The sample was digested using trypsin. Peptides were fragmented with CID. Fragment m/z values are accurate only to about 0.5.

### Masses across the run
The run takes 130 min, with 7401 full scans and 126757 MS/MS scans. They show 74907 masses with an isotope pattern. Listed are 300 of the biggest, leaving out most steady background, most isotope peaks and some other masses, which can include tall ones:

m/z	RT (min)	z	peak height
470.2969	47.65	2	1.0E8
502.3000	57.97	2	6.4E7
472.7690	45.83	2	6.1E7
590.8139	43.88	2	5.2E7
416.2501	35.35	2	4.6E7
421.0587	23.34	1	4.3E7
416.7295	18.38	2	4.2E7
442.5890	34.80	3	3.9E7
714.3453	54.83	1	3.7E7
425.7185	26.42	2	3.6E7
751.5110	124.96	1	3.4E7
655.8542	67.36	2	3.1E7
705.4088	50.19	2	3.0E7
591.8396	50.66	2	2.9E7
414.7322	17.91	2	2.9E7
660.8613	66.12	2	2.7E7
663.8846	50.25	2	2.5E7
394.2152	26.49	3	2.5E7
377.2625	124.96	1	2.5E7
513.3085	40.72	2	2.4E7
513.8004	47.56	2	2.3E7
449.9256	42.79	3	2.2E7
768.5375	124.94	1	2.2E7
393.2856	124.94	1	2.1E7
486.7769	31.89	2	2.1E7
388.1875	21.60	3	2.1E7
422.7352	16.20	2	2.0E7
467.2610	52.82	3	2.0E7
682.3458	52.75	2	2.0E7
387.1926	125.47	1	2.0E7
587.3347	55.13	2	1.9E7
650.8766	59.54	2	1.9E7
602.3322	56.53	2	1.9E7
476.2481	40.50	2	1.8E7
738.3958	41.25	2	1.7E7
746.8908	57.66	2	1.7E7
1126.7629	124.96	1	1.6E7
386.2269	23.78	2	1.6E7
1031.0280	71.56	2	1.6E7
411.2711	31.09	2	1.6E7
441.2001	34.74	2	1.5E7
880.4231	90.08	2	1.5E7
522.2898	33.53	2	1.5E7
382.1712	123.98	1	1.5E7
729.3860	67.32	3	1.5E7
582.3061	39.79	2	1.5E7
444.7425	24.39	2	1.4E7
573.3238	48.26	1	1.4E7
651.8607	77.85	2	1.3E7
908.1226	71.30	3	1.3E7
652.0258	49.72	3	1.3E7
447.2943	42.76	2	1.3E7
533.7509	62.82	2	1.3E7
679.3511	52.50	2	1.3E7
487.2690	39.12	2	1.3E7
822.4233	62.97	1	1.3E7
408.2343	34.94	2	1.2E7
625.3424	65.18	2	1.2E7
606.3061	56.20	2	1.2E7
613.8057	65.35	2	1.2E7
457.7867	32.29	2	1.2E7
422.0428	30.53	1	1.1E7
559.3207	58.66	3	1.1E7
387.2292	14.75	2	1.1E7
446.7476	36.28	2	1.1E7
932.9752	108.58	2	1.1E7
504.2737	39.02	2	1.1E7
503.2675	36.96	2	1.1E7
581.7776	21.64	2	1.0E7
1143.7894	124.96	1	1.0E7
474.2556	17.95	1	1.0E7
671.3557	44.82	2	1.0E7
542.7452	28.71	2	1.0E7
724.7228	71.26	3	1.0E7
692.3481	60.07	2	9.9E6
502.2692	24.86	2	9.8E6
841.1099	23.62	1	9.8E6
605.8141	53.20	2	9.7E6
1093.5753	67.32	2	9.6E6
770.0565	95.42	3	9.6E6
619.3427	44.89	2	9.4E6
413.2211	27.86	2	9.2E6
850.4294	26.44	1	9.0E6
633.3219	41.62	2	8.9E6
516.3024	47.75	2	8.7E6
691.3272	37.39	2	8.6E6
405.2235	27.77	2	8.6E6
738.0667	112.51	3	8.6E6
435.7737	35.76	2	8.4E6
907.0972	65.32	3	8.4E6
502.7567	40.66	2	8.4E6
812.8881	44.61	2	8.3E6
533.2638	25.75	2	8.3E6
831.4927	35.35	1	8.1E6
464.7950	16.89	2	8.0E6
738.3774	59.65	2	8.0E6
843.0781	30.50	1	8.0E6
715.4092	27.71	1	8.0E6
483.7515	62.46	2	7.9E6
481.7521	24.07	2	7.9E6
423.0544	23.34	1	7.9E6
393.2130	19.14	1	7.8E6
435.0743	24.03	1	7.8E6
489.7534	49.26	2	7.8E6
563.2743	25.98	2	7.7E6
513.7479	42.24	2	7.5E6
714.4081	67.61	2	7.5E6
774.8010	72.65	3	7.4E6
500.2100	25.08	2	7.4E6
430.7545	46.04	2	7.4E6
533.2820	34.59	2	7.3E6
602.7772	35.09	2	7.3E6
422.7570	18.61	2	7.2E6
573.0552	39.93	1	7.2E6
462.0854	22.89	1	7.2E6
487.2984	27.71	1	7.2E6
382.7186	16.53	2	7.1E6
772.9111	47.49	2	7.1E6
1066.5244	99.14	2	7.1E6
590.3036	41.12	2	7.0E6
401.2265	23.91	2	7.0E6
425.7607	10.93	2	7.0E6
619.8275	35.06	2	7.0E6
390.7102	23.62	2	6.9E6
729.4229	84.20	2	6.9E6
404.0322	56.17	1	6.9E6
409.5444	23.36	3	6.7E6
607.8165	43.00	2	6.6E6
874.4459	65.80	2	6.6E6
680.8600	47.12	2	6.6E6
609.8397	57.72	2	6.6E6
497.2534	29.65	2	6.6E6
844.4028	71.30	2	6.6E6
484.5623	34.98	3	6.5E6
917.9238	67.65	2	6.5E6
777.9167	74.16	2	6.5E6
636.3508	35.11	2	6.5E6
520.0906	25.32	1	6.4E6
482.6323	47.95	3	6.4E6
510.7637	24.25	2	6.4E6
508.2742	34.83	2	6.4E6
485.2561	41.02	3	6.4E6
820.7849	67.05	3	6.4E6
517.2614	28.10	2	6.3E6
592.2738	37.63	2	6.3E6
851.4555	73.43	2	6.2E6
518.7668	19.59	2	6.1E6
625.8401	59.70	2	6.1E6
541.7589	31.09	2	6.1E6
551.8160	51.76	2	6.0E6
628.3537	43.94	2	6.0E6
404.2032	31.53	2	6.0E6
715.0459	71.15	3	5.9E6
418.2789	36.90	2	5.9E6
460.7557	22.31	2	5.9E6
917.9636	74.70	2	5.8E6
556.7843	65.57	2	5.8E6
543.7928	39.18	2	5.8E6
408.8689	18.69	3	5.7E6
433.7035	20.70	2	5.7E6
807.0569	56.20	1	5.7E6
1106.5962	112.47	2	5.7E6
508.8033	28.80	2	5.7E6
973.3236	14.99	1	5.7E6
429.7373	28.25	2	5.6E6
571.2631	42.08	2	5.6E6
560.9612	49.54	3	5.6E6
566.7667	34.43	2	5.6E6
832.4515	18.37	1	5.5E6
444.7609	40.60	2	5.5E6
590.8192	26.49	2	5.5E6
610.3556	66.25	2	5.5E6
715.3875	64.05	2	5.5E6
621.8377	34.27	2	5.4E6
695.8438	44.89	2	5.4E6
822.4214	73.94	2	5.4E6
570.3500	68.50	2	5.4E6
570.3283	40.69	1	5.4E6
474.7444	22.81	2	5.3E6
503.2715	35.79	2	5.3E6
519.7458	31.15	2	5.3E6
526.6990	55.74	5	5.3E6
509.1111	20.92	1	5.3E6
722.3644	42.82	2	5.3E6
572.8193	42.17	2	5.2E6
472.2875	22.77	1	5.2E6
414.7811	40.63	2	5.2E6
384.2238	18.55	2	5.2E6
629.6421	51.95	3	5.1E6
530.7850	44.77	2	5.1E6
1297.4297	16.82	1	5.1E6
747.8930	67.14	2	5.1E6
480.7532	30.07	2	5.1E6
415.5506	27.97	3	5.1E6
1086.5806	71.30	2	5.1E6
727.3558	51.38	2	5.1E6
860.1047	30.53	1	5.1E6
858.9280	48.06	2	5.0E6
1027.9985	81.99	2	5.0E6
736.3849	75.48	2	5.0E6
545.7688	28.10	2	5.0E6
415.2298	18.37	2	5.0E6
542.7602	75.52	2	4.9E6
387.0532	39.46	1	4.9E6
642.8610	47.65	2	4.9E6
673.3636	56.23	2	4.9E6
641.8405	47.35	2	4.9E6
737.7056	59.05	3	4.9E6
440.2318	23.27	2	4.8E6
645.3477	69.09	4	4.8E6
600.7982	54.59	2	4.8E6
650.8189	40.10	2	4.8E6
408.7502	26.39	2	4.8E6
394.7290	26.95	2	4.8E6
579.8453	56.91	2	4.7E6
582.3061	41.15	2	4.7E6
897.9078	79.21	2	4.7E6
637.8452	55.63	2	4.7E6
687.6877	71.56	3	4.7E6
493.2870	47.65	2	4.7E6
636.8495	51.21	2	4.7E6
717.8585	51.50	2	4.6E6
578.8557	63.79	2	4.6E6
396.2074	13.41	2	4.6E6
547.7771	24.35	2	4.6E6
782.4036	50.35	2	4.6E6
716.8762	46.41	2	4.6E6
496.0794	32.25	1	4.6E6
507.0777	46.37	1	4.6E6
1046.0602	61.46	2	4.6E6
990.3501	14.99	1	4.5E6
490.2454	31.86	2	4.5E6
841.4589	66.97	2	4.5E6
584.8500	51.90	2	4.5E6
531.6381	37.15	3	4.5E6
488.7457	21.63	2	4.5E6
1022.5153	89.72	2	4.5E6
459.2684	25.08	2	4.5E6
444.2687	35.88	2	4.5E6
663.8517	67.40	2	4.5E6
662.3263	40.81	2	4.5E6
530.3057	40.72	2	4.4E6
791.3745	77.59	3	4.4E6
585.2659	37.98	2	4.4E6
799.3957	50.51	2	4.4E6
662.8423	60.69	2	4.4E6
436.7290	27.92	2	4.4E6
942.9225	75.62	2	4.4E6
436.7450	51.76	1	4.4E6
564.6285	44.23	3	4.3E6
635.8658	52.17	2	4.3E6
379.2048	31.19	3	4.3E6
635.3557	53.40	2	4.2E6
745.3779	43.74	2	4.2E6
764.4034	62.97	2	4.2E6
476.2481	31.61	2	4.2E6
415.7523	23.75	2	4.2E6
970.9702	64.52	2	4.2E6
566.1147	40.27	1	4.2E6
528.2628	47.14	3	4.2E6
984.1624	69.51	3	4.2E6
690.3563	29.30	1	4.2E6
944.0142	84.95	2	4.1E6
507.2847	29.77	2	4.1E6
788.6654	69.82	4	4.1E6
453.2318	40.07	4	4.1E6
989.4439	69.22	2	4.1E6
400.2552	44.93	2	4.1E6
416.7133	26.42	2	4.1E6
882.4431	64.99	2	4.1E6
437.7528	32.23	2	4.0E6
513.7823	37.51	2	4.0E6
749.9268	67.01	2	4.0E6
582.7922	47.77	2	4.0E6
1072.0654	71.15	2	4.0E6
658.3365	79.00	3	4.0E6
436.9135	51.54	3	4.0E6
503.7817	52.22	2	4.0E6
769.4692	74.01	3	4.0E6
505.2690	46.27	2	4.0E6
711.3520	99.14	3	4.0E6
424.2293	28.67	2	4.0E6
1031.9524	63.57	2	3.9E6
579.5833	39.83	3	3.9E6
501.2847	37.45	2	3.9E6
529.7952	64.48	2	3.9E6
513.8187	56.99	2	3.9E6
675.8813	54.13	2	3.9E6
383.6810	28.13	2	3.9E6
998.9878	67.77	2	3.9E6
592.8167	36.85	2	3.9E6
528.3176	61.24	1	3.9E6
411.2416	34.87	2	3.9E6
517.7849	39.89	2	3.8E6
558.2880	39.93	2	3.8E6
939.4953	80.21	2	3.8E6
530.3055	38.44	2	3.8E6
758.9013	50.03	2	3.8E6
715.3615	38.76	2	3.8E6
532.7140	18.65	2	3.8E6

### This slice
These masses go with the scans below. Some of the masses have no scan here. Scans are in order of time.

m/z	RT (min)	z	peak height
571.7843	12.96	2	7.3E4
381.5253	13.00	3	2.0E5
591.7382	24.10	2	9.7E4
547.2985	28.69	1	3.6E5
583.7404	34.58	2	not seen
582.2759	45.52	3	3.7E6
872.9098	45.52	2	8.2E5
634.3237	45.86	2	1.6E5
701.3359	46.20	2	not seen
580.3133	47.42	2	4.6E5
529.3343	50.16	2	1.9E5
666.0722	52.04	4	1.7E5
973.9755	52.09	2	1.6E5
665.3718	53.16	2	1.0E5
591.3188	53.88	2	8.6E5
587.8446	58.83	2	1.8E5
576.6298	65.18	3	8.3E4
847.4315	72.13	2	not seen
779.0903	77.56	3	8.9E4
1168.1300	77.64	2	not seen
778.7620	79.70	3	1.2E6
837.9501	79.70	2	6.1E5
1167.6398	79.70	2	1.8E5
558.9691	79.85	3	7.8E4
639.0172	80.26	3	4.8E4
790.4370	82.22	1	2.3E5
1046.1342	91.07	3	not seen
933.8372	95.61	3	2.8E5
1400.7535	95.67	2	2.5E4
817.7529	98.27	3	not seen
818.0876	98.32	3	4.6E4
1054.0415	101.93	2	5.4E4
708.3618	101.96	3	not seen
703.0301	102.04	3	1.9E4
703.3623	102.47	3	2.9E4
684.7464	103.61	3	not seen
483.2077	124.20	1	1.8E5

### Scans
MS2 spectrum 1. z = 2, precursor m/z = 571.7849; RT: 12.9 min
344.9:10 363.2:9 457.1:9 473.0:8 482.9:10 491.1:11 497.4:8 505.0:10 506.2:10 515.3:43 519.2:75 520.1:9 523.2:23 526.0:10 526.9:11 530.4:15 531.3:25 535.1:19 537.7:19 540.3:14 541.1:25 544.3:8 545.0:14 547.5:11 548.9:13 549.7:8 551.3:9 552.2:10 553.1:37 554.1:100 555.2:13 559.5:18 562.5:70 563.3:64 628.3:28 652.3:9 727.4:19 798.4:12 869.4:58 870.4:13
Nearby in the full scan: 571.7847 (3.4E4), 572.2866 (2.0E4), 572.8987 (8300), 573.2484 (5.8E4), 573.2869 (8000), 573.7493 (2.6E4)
ID: IC[Carbamidomethyl]AAVHQSEK
Conf.: very strong, 99%
Matched peaks:
p-H2O^2+: 562.5
y8: 869.4
b5 or y9^2+: 515.3
y5: 628.3
y6: 727.4
y8 isotope: 870.4
y7: 798.4
y4: 491.1
y3: 363.2
b6: 652.3
y4-H2O: 473.0

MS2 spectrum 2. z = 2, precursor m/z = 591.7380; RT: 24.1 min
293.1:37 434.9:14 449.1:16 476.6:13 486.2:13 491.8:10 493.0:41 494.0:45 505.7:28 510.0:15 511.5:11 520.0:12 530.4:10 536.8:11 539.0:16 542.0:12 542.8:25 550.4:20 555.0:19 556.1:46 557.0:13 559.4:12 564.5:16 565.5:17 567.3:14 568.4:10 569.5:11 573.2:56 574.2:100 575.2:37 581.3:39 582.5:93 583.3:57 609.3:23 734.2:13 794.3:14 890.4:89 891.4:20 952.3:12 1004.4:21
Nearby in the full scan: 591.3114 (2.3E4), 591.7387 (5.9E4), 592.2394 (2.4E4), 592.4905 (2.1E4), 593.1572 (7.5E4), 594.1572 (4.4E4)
ID: AVAM[Oxidation]GQC[Carbamidomethyl]GVNC[Carbamidomethyl]
Conf.: very strong, 99%
Matched peaks:
b6: 574.2
p-H2O^2+: 582.5
b9: 890.4
y2: 293.1
b6 isotope: 575.2
y5: 609.3
b10: 1004.4
b9 isotope: 891.4
y4: 449.1
y7: 794.3
b7: 734.2

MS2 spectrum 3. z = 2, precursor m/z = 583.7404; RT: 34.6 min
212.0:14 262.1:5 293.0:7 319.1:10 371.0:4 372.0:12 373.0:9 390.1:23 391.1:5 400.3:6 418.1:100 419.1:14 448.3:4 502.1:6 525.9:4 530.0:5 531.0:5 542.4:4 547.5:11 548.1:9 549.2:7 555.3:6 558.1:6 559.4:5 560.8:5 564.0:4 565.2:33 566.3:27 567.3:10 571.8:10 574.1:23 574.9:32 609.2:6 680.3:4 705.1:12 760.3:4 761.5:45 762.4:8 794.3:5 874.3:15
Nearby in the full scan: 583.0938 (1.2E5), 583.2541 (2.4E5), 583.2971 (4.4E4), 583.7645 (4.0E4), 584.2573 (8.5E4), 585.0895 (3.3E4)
Against scan 2, the neutral mass is about 16.00 Da lighter. The peaks in common include scan 2's y2, y5 and y7. Shifted by that mass: scan 2's b6 to 558.1, b9 to 874.3.
ID: AVAMGQC[Carbamidomethyl]GVNC[Carbamidomethyl]
Conf.: strong, 90%
Matched peaks:
p-H2O^2+: 574.9
b9: 874.3
y2: 293.0
y5: 609.2
b6: 558.1
y7: 794.3

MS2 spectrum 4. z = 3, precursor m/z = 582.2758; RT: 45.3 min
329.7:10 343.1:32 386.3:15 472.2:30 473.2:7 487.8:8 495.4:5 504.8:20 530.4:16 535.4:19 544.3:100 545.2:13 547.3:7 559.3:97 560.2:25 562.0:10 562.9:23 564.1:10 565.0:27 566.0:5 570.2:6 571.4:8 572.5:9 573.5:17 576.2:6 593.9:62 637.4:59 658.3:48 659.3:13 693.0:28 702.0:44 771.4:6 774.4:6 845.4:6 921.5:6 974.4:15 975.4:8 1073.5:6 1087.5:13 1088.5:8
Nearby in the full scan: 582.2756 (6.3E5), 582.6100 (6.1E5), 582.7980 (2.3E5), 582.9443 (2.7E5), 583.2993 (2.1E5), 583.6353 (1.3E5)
ID: SDGHEDYGLLVSEPAR
Conf.: strong, 90%
Matched peaks:
b10^2+: 544.3
y5: 559.3
b11^2+: 593.9
b12^2+: 637.4
y6: 658.3
b13^2+: 702.0
y3: 343.1
y4: 472.2
b13-H2O^2+: 693.0
y5 isotope: 560.2
b10-H2O^2+: 535.4
y7^2+: 386.3
b9: 974.4
y6 isotope: 659.3
b10: 1087.5
y6^2+: 329.7
b9 isotope: 975.4
b9^2+: 487.8
b10 isotope: 1088.5
y4 isotope: 473.2
y7: 771.4
p-H2O^3+: 576.2

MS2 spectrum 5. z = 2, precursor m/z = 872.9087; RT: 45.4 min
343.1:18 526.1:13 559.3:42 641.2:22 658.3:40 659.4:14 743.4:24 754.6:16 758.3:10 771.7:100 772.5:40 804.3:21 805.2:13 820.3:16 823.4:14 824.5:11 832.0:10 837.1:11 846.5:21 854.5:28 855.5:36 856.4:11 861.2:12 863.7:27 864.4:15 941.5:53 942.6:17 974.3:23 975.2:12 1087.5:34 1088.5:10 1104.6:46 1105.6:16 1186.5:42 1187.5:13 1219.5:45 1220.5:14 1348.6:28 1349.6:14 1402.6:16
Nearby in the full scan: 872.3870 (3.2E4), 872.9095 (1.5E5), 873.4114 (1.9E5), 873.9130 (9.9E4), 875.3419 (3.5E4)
The same neutral mass as scan 4, in a different charge state and at about the same time. The peaks in common include scan 4's b9, b10, y3, y5 and y6.
ID: SDGHEDYGLLVSEPAR
Conf.: very strong, 99%
Matched peaks:
y14^2+: 771.7
y9: 941.5
y10: 1104.6
y11: 1219.5
y5: 559.3
b11: 1186.5
y6: 658.3
b10: 1087.5
y12: 1348.6
y13^2+: 743.4
b9: 974.3
b6: 641.2
b7: 804.3
y3: 343.1
y9 isotope: 942.6
b13: 1402.6
y10 isotope: 1105.6
y12 isotope: 1349.6
y6 isotope: 659.4
y11 isotope: 1220.5
b7 isotope: 805.2
b5: 526.1
b11 isotope: 1187.5
b8: 861.2
b9 isotope: 975.2
b10 isotope: 1088.5

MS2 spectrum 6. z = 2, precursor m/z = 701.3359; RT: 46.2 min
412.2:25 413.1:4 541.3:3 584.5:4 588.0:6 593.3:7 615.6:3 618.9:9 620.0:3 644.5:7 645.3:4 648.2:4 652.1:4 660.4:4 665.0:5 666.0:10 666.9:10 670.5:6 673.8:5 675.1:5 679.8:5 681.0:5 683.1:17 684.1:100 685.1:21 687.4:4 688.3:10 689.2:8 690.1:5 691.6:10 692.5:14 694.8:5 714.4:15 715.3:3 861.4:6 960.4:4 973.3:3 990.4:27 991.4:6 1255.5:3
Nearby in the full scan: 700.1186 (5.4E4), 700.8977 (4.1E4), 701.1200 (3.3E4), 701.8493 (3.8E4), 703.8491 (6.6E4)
ID: [Acetyl]-GTQAAENFEPPAK
Conf.: strong, 90%
Matched peaks:
b9: 990.4
y4: 412.2
b7: 714.4
p-H2O^2+: 692.5
y6: 688.3
b9 isotope: 991.4
b8: 861.4
y6-H2O: 670.5
y12^2+: 652.1
y4 isotope: 413.1
b7 isotope: 715.3
y5: 541.3
b9-NH3: 973.3
b12: 1255.5

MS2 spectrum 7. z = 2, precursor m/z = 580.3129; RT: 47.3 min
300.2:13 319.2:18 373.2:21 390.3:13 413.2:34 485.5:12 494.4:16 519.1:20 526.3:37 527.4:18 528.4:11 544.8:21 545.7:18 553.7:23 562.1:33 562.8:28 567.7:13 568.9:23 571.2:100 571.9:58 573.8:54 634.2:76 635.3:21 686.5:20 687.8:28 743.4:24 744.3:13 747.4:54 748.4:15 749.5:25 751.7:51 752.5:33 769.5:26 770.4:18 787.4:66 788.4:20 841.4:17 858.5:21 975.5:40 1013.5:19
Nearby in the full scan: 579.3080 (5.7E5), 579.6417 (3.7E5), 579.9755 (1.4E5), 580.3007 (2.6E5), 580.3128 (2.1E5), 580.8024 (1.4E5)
ID: GDEATDVVLLK
Conf.: very strong, 99%
Matched peaks:
y7 or b8: 787.4
y7-H2O or b8-H2O: 769.5
y8: 858.5
y3 or b4: 373.2
y6: 686.5
b10: 1013.5
y8-NH3: 841.4
y9^2+: 494.4

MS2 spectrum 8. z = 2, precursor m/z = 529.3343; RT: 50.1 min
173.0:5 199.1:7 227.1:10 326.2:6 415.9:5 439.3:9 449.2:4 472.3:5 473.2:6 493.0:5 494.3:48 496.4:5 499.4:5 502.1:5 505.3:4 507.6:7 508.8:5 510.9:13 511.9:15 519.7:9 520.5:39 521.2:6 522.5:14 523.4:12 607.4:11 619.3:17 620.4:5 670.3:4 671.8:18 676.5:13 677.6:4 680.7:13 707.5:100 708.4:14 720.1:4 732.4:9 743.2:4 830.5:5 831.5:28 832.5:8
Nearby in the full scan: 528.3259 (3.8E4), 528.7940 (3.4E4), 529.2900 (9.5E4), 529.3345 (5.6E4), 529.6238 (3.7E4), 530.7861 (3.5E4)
ID: IIVLGLSSGAK
Conf.: very strong, 99%
Matched peaks:
p-H2O^2+: 520.5
y9: 831.5
y7: 619.3
b2: 227.1
b4: 439.3
y8: 732.4
y9 isotope: 832.5
a2: 199.1
b3: 326.2
b5: 496.4
y7 isotope: 620.4
y5: 449.2

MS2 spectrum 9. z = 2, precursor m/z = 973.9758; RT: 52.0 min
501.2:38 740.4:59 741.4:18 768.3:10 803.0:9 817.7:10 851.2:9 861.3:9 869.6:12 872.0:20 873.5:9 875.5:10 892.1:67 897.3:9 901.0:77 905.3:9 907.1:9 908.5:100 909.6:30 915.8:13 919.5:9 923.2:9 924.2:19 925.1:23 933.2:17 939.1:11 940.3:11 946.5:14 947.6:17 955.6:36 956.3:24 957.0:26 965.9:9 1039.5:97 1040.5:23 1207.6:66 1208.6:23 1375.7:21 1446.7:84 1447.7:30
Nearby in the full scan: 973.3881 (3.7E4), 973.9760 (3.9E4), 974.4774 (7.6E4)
ID: DTEGEHVTGLPAPAAPASVQ
Conf.: strong, 90%
Matched peaks:
y10: 908.5
b10: 1039.5
b15: 1446.7
b19^2+: 901.0
b12: 1207.6
y8: 740.4
y5: 501.2
y10 isotope: 909.6
b15 isotope: 1447.7
b10 isotope: 1040.5
b12 isotope: 1208.6
b14: 1375.7
y8 isotope: 741.4
b7: 768.3

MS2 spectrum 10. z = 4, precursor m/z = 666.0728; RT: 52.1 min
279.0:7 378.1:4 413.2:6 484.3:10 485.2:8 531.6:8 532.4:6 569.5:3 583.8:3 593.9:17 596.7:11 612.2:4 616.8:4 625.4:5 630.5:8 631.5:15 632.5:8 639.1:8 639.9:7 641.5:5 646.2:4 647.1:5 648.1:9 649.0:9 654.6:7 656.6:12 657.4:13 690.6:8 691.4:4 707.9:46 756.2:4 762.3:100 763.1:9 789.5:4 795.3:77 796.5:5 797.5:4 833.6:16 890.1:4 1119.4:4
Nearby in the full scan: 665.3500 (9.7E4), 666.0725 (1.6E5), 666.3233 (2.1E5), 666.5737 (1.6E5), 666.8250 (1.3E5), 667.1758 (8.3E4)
ID: YDVYNDLGEGRPVLGGSAEHPYPR
Conf.: very strong, 99%
Matched peaks:
y21^3+: 762.3
y22^3+: 795.3
y20^3+: 707.9
y17^3+: 593.9
y23^3+: 833.6
y18^3+: 631.5
y13^2+ or b12^2+: 690.6
b2: 279.0
y17^2+: 890.1
b3: 378.1

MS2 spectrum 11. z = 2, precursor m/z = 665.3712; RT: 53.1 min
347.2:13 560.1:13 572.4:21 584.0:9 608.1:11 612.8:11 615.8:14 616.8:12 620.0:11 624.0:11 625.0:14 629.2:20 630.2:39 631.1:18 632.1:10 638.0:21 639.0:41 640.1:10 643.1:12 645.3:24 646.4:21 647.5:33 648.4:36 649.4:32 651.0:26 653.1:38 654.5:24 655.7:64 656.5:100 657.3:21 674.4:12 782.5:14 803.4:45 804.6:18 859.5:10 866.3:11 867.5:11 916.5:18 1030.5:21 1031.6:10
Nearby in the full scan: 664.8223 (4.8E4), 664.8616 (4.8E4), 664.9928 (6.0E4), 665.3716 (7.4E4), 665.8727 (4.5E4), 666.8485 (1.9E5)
ID: VSLNLENNVLSK
Conf.: very strong, 99%
Matched peaks:
p-H2O^2+: 656.5
y7: 803.4
y9: 1030.5
y10^2+: 572.4
y8: 916.5
y7 isotope: 804.6
y11^2+: 615.8
y3: 347.2
y6: 674.4
b8-H2O: 866.3
y9 isotope: 1031.6

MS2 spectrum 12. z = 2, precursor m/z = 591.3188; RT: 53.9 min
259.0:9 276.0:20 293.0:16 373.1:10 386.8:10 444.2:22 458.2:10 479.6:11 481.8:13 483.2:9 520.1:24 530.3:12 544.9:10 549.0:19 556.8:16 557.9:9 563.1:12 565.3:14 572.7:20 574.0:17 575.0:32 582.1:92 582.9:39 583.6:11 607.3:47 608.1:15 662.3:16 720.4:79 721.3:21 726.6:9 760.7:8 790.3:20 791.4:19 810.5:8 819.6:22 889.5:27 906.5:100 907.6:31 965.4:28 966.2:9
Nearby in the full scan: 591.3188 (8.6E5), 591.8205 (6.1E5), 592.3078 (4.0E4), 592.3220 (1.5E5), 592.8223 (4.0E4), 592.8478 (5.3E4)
ID: FQSVISFRPT
Conf.: very strong, 99%
Matched peaks:
y8: 906.5
p-H2O^2+: 582.1
y6: 720.4
y5: 607.3
y8 isotope: 907.6
b8: 965.4
y4: 520.1
b4-H2O: 444.2
y6 isotope: 721.3
b2: 276.0
b6: 662.3
y5 isotope: 608.1
y3: 373.1
b8 isotope: 966.2
b2-NH3: 259.0

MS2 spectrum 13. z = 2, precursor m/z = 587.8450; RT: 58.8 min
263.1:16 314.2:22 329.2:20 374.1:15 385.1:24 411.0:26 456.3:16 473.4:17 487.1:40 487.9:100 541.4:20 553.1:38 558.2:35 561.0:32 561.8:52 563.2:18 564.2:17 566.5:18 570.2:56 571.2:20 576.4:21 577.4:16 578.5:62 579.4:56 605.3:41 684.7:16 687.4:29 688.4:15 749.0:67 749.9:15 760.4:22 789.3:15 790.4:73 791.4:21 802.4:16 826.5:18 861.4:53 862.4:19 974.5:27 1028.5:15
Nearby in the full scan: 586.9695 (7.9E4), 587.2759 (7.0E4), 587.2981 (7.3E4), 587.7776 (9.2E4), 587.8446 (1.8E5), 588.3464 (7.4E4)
ID: SLLAGQPFTLK
Conf.: very strong, 99%
Matched peaks:
y9^2+: 487.9
y7: 790.4
p-H2O^2+: 578.5
b6: 570.2
y8: 861.4
y5: 605.3
y9: 974.5
b4: 385.1
b3: 314.2
y7 isotope: 791.4
b6 isotope: 571.2
y8 isotope: 862.4
b10: 1028.5

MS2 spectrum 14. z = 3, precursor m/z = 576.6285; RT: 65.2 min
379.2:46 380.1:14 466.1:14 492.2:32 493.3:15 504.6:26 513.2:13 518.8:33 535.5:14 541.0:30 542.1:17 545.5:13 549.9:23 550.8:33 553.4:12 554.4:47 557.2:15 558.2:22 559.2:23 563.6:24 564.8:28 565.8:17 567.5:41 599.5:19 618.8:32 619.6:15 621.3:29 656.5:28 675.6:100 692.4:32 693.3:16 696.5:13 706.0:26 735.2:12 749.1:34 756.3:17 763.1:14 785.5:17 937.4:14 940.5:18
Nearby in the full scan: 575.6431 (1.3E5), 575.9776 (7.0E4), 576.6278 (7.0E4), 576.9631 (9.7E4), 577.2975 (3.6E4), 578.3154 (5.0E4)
ID: SALNEHADVVAELFGR
Conf.: strong, 90%
Matched peaks:
b13^2+: 675.6
b11^2+: 554.4
y3: 379.2
b14^2+: 749.1
b10^2+: 518.8
b12^2+: 618.8
y4: 492.2
y6: 692.4
y5: 621.3
y14^2+: 785.5
y6 isotope: 693.3
y3 isotope: 380.1
b9: 937.4
b11-H2O^2+: 545.5

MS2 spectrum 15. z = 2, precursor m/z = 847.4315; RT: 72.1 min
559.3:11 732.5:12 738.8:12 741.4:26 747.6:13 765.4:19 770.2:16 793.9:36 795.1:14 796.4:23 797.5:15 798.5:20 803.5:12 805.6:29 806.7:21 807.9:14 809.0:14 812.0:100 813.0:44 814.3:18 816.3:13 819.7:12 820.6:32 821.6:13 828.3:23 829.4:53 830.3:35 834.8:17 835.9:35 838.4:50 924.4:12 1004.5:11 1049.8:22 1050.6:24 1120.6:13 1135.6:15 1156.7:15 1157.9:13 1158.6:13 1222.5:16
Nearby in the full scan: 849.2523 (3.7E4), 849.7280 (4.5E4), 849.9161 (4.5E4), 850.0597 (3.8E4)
ID: NIQAFAETFLSNPNK
Conf.: strong, 90%
Matched peaks:
p-H2O^2+: 838.4
b11: 1222.5
b10: 1135.6
y10: 1120.6
y5: 559.3
b9-H2O: 1004.5

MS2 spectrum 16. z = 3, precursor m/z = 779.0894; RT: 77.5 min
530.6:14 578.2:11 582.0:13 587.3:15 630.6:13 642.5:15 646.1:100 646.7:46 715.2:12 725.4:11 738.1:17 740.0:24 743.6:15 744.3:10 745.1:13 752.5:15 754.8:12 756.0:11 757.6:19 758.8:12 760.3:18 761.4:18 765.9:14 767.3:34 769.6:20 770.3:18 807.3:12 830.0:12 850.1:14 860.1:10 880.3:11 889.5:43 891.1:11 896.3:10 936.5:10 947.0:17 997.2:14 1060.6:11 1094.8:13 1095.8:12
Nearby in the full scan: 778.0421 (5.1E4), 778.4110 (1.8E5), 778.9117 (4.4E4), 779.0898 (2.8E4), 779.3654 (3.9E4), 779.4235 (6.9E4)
ID: ILLGSVTNYVLSN[Deamidated]ASC[Carbamidomethyl]PVTVVK
Conf.: weak, 55%
Matched peaks:
y8: 889.5
b15^2+: 767.3
y14^2+: 769.6
y6: 642.5
b11^2+: 587.3
y11^2+: 582.0
b10: 1060.6
b17^2+: 896.3

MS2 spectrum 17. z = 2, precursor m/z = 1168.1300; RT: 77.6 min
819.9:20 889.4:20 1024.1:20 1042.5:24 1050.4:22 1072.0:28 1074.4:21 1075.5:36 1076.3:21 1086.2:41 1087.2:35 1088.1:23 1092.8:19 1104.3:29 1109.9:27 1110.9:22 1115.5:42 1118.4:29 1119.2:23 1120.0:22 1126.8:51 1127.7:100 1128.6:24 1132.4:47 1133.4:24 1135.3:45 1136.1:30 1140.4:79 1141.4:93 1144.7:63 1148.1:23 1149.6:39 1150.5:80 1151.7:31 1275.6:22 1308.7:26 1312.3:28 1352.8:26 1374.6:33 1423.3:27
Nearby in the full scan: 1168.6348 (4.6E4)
ID: ILLGSVTNYVLSN[Deamidated]ASC[Carbamidomethyl]PVTVVK
Conf.: very weak, 35%
Matched peaks:
y10: 1075.5
y13: 1374.6
b10-H2O: 1042.5
y12: 1275.6
y8: 889.4

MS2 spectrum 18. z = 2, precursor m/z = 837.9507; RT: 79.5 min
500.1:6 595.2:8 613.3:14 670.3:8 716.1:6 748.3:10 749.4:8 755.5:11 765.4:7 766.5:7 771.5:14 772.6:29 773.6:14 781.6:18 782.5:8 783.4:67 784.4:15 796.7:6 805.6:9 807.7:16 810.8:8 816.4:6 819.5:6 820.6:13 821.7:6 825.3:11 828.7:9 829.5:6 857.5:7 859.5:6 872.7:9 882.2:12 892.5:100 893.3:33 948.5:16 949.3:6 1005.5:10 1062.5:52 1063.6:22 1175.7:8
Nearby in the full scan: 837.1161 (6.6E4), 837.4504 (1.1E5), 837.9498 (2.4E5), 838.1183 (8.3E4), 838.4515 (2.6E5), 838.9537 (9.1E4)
ID: ALADEIGIPFLETSAK
Conf.: moderate, 65%
Not ruled out: ALADELGIPFLETSAK, very weak, 25%
Leucine and isoleucine cannot be told apart here.
Matched peaks, assuming the first:
y8: 892.5
b8: 783.4
y10: 1062.5
y8 isotope: 893.3
y10 isotope: 1063.6
b8 isotope: 784.4
b6: 613.3
y9: 1005.5
b6-H2O: 595.2
b7: 670.3
y11: 1175.7
b8-H2O: 765.4
b5: 500.1

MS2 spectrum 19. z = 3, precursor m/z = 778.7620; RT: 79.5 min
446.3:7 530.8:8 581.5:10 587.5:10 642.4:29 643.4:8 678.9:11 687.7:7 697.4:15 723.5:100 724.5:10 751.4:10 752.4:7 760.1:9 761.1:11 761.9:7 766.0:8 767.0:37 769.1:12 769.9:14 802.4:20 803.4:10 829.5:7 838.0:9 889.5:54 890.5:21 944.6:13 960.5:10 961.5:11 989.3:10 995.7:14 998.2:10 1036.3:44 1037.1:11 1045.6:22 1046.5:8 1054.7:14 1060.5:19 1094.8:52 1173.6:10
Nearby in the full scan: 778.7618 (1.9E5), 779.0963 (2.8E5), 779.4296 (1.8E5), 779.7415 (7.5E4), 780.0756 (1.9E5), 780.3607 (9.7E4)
ID: ILLGSVTNYVLSNASC[Carbamidomethyl]PVTVVK
Conf.: very strong, 99%
Matched peaks:
b14^2+: 723.5
y8: 889.5
b21^2+: 1094.8
b20-H2O^2+: 1036.3
b15^2+: 767.0
y6: 642.4
y8 isotope: 890.5
y7: 802.4
b10: 1060.5
y20^2+: 1054.7
b19^2+: 995.7
y14^2+: 769.1
b9: 961.5
b11: 1173.6
y9: 960.5
y19^2+: 998.2
y11^2+: 581.5
b11^2+: 587.5
y7 isotope: 803.4
b16-H2O^2+: 838.0
y6 isotope: 643.4
y4: 446.3

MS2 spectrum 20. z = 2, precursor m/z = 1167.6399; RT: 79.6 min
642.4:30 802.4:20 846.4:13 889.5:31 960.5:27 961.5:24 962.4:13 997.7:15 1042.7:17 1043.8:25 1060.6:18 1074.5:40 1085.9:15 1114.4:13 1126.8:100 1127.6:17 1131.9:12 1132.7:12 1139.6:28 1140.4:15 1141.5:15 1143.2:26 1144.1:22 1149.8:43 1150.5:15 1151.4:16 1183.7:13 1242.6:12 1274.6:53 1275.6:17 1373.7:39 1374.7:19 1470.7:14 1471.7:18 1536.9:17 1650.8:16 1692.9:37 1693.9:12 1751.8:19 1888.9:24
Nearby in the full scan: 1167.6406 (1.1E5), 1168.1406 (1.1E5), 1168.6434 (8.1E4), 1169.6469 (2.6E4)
The same neutral mass as scan 19, at another charge and at about the same time. Shared peaks include that scan's b9, b10, y6, y7, y8 and y9.
ID: ILLGSVTNYVLSNASC[Carbamidomethyl]PVTVVK
Conf.: very strong, 98%
Matched peaks:
y12: 1274.6
y10: 1074.5
y13: 1373.7
b16: 1692.9
y8: 889.5
y6: 642.4
y9: 960.5
b9: 961.5
b18: 1888.9
y7: 802.4
y16: 1751.8
b10: 1060.6
y14: 1536.9
b10-H2O: 1042.7
y12 isotope: 1275.6
y15: 1650.8
b9 isotope: 962.4
b12-H2O: 1242.6
b16 isotope: 1693.9

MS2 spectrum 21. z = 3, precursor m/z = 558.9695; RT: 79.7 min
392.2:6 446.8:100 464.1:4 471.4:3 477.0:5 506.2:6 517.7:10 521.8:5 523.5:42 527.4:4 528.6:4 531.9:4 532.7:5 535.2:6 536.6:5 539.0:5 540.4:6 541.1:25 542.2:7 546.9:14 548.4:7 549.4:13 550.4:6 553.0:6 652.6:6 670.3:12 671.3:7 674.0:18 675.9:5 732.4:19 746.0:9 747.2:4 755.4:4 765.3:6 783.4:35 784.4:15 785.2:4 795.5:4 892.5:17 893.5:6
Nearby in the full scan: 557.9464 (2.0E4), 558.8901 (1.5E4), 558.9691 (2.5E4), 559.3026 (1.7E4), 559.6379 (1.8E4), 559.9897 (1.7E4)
ID: ALADEIGIPFLETSAK
Conf.: moderate, 65%
Not ruled out: ALADELGIPFLETSAK, very weak, 25%
Leucine and isoleucine cannot be told apart here.
Matched peaks, assuming the first:
y8^2+: 446.8
b8: 783.4
y8: 892.5
b8 isotope: 784.4
b7: 670.3
y14^2+: 746.0
b7 isotope: 671.3
y8 isotope: 893.5
y5: 535.2
y10^2+: 531.9
y7: 795.5

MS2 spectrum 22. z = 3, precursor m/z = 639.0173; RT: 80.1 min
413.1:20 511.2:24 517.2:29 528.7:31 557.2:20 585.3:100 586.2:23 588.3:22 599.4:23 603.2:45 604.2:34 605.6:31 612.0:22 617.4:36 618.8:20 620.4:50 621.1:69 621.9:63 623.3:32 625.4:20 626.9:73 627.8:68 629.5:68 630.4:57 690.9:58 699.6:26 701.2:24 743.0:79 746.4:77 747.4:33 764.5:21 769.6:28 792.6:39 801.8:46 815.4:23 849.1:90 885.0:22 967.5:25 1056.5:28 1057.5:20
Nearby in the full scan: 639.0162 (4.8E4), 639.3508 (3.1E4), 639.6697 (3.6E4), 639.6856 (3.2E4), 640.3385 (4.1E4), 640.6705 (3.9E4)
ID: AEIVSSIDQLLGTAEIQK
Conf.: strong, 90%
Matched peaks:
b11^2+: 585.3
y7: 746.4
b14-H2O^2+: 690.9
y15^2+: 801.8
y7 isotope: 747.4
b10^2+: 528.7
y4: 517.2
b10: 1056.5
y13-H2O^2+ or b14^2+: 699.6
y11-H2O^2+: 599.4
b8: 815.4
y5: 588.3
b17^2+: 885.0
b15^2+: 764.5
b10 isotope: 1057.5
b4: 413.1

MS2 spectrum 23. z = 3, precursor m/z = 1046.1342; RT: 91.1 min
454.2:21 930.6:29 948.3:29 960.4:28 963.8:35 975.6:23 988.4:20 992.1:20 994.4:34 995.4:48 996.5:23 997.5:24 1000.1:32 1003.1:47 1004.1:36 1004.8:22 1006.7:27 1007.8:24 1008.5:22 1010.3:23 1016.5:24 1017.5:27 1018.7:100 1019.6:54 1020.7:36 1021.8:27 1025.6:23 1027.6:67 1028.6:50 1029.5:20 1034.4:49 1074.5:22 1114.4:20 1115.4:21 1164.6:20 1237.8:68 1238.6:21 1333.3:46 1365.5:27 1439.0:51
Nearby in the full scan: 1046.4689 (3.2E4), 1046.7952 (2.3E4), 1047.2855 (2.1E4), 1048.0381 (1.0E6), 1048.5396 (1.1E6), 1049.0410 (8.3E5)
ID: LLSSGDIDGLQSYC[Carbamidomethyl]NNQVEGFMEMWNK selected as M+1
Conf.: weak, 45%
Matched peaks:
y16^2+: 1018.7
y15^2+: 975.6

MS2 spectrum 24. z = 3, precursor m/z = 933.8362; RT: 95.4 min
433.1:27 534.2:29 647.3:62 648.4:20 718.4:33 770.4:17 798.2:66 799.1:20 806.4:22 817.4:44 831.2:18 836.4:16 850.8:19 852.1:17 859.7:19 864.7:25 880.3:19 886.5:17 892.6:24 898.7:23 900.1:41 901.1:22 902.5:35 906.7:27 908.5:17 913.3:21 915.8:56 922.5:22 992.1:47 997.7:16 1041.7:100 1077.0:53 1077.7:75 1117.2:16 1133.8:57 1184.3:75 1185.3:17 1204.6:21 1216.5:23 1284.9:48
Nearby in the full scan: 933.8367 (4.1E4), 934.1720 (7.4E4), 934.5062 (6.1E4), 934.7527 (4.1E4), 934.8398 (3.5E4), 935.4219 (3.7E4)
ID: ISYAQNEPTLVGNAGLVAALVAITNSGR
Conf.: strong, 90%
Matched peaks:
b21^2+: 1041.7
b24^2+: 1184.3
y6: 647.3
b23^2+: 1133.8
b22^2+: 1077.0
b26^2+: 1284.9
b20^2+: 992.1
y8: 817.4
b18^2+: 900.1
y7: 718.4
y5: 534.2
y4: 433.1
b17^2+: 864.7
b11: 1216.5
y19^2+: 898.7
b7: 806.4
y6 isotope: 648.4
b8-NH3: 886.5
y21^2+: 997.7

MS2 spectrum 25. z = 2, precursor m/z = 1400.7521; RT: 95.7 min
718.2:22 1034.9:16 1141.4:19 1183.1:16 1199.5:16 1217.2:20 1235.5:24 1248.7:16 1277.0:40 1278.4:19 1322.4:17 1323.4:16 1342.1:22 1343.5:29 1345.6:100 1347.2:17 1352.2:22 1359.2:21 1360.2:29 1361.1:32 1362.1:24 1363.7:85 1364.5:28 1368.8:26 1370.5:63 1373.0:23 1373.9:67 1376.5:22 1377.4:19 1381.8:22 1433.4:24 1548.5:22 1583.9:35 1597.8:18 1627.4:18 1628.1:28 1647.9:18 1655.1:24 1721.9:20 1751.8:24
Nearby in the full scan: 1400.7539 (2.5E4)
ID: AEGESESARLISEATAIAGTGLIELRR
Conf.: very weak, 35%
Matched peaks:
y13: 1370.5

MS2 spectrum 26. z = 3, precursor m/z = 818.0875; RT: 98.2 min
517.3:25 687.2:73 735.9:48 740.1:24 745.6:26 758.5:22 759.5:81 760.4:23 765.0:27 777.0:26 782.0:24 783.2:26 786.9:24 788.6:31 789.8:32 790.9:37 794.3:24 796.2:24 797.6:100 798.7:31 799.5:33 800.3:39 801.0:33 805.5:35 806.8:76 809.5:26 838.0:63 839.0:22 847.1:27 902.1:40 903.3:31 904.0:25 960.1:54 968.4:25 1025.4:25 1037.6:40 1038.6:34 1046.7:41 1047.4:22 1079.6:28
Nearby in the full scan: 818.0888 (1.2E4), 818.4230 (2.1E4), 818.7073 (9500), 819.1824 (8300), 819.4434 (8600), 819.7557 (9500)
ID: FLVPASEC[Carbamidomethyl]EFVLNSVIEELQK selected as M+1
Conf.: weak, 45%
Matched peaks:
b14^2+: 797.6
y6: 759.5
b15-H2O^2+: 838.0
y18^2+: 1046.7
b14-H2O^2+: 788.6
b15^2+: 847.1
y4: 517.3
b17^2+: 968.4
y6 isotope: 760.4

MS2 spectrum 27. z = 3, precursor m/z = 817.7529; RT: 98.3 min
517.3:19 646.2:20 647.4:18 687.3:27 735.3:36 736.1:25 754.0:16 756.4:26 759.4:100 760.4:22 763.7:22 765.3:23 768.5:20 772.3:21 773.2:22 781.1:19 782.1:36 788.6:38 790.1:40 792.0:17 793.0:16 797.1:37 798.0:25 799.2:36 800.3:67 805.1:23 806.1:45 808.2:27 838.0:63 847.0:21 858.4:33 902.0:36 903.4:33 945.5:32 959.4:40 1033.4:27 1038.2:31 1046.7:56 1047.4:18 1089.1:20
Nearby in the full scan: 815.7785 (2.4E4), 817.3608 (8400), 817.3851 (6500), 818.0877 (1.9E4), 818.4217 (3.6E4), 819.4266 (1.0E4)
ID: FLVPASEC[Carbamidomethyl]EFVLNSVIEELQK
Conf.: strong, 90%
Matched peaks:
y6: 759.4
b15-H2O^2+: 838.0
y18^2+: 1046.7
b14-H2O^2+: 788.6
y7: 858.4
b16^2+: 903.4
y8: 945.5
b9: 1033.4
y6 isotope: 760.4
b15^2+: 847.0
y5: 646.2
b19^2+: 1089.1
y4: 517.3
b13^2+: 754.0

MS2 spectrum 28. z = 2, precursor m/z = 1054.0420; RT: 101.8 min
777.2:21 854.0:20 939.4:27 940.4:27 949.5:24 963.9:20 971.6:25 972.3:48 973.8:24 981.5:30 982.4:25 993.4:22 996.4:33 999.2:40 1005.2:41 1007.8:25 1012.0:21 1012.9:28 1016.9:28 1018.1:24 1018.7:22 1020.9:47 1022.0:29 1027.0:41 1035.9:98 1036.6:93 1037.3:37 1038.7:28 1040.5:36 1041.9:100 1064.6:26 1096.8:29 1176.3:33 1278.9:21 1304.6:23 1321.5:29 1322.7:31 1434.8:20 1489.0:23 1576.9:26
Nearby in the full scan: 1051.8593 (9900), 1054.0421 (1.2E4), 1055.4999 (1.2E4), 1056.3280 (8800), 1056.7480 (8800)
ID: SGSEGIAAINTIMSVMGIDLK
Conf.: strong, 90%
Matched peaks:
y12: 1321.5
y15: 1576.9
y12-NH3 or a14: 1304.6
y9: 993.4
y13: 1434.8

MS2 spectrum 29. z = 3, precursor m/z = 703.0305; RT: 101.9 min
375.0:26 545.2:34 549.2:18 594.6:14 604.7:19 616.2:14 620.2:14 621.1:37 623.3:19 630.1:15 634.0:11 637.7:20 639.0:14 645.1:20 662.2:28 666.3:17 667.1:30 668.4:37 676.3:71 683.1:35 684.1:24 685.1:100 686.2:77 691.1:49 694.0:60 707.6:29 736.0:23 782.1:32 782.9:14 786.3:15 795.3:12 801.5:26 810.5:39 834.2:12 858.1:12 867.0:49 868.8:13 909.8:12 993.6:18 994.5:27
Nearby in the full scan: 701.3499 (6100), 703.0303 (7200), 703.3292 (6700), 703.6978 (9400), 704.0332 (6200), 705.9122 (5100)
ID: SGSEGIAAINTIMSVMGIDLK
Conf.: strong, 90%
Matched peaks:
y6: 676.3
b18^2+: 867.0
b17^2+: 810.5
y5: 545.2
b16^2+: 782.1
b14^2+: 667.1
y3: 375.0
b13^2+: 623.3
y11^2+: 604.7
y9: 993.6
b9: 786.3

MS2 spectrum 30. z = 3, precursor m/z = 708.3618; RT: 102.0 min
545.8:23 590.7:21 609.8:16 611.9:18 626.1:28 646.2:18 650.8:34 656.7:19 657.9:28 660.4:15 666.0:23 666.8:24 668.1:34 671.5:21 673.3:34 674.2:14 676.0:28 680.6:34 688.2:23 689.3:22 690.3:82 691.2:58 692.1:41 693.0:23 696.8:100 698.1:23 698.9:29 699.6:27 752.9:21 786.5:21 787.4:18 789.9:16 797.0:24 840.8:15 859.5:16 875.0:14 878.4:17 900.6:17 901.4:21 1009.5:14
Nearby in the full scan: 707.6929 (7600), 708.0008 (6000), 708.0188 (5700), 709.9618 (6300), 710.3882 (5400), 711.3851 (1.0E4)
Relative to scan 29, this peptide measures about 15.99 Da heavier. Shared peaks include scan 29's b9. Shifted by that mass, divided by the ion's charge: scan 29's b16^2+ to 789.9, b18^2+ to 875.0, y9 to 1009.5.
ID: SGSEGIAAINTIMSVM[Oxidation]GIDLK
Conf.: strong, 90%
Matched peaks:
b8: 673.3
y15^2+: 797.0
b9: 786.5
b10: 900.6
y8: 878.4
b16^2+: 789.9
b18^2+: 875.0
y9: 1009.5
b8 isotope: 674.2

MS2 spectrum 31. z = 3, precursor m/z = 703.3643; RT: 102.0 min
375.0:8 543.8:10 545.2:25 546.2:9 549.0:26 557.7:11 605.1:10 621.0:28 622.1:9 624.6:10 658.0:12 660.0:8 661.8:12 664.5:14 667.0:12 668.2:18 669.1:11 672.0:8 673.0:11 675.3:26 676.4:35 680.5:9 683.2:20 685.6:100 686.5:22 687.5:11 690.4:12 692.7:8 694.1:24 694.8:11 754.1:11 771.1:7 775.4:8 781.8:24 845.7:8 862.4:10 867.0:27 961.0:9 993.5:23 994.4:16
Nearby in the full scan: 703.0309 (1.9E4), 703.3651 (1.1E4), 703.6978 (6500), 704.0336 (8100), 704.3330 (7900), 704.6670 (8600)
ID: SGSEGIAAINTIMSVMGIDLK selected as M+1
Conf.: strong, 90%
Matched peaks:
y6: 676.4
b18^2+: 867.0
b12-H2O^2+: 549.0
y5: 545.2
b16^2+: 781.8
y9: 993.5
y9 isotope: 994.4
b14^2+: 667.0
b12^2+: 557.7
y8: 862.4
y5 isotope: 546.2
y7: 775.4
y3: 375.0
y16^2+: 845.7

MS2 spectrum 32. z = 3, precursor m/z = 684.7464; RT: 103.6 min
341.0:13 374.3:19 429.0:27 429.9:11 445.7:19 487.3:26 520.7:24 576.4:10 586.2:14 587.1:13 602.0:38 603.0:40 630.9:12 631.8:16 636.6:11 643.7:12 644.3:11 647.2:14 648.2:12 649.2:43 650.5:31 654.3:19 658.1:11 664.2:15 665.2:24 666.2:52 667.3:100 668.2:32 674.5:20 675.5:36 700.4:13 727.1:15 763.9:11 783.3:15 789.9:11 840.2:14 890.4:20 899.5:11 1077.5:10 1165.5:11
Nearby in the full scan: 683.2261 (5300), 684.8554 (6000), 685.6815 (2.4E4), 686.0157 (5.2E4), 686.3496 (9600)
ID: VAAAAAAGAAATAAITVVLLNLK selected as M+1
Conf.: moderate, 75%
Matched peaks:
y4: 487.3
b14^2+: 520.7
y3: 374.3
b9: 654.3
b19^2+: 783.3
y13^2+: 664.2
y16^2+: 763.9
y8: 899.5

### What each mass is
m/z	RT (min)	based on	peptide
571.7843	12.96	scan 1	IC[Carbamidomethyl]AAVHQSEK
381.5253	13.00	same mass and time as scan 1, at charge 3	IC[Carbamidomethyl]AAVHQSEK
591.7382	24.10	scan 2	AVAM[Oxidation]GQC[Carbamidomethyl]GVNC[Carbamidomethyl]
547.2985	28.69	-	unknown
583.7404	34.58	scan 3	AVAMGQC[Carbamidomethyl]GVNC[Carbamidomethyl]
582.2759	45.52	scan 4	SDGHEDYGLLVSEPAR
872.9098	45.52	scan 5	SDGHEDYGLLVSEPAR
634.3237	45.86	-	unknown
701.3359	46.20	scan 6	[Acetyl]-GTQAAENFEPPAK
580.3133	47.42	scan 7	GDEATDVVLLK
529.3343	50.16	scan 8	IIVLGLSSGAK
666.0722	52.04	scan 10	YDVYNDLGEGRPVLGGSAEHPYPR
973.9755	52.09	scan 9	DTEGEHVTGLPAPAAPASVQ
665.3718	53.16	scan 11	VSLNLENNVLSK
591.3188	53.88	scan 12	FQSVISFRPT
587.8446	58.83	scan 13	SLLAGQPFTLK
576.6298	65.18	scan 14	SALNEHADVVAELFGR
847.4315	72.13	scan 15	NIQAFAETFLSNPNK
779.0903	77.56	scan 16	ILLGSVTNYVLSN[Deamidated]ASC[Carbamidomethyl]PVTVVK (uncertain)
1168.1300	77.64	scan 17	ILLGSVTNYVLSN[Deamidated]ASC[Carbamidomethyl]PVTVVK (only a guess)
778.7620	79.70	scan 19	ILLGSVTNYVLSNASC[Carbamidomethyl]PVTVVK
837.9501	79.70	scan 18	ALADEIGIPFLETSAK (I or L uncertain)
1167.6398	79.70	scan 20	ILLGSVTNYVLSNASC[Carbamidomethyl]PVTVVK
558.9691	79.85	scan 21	ALADEIGIPFLETSAK (I or L uncertain)
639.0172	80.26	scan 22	AEIVSSIDQLLGTAEIQK
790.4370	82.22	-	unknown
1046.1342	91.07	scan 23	LLSSGDIDGLQSYC[Carbamidomethyl]NNQVEGFMEMWNK selected as M+1 (only a guess)
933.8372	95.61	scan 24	ISYAQNEPTLVGNAGLVAALVAITNSGR
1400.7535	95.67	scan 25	AEGESESARLISEATAIAGTGLIELRR (only a guess)
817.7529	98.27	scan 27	FLVPASEC[Carbamidomethyl]EFVLNSVIEELQK
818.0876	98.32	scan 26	FLVPASEC[Carbamidomethyl]EFVLNSVIEELQK selected as M+1 (only a guess)
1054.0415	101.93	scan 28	SGSEGIAAINTIMSVMGIDLK
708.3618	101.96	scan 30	SGSEGIAAINTIMSVM[Oxidation]GIDLK
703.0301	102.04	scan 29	SGSEGIAAINTIMSVMGIDLK
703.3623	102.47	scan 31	SGSEGIAAINTIMSVMGIDLK selected as M+1
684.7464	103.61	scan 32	VAAAAAAGAAATAAITVVLLNLK selected as M+1 (uncertain)
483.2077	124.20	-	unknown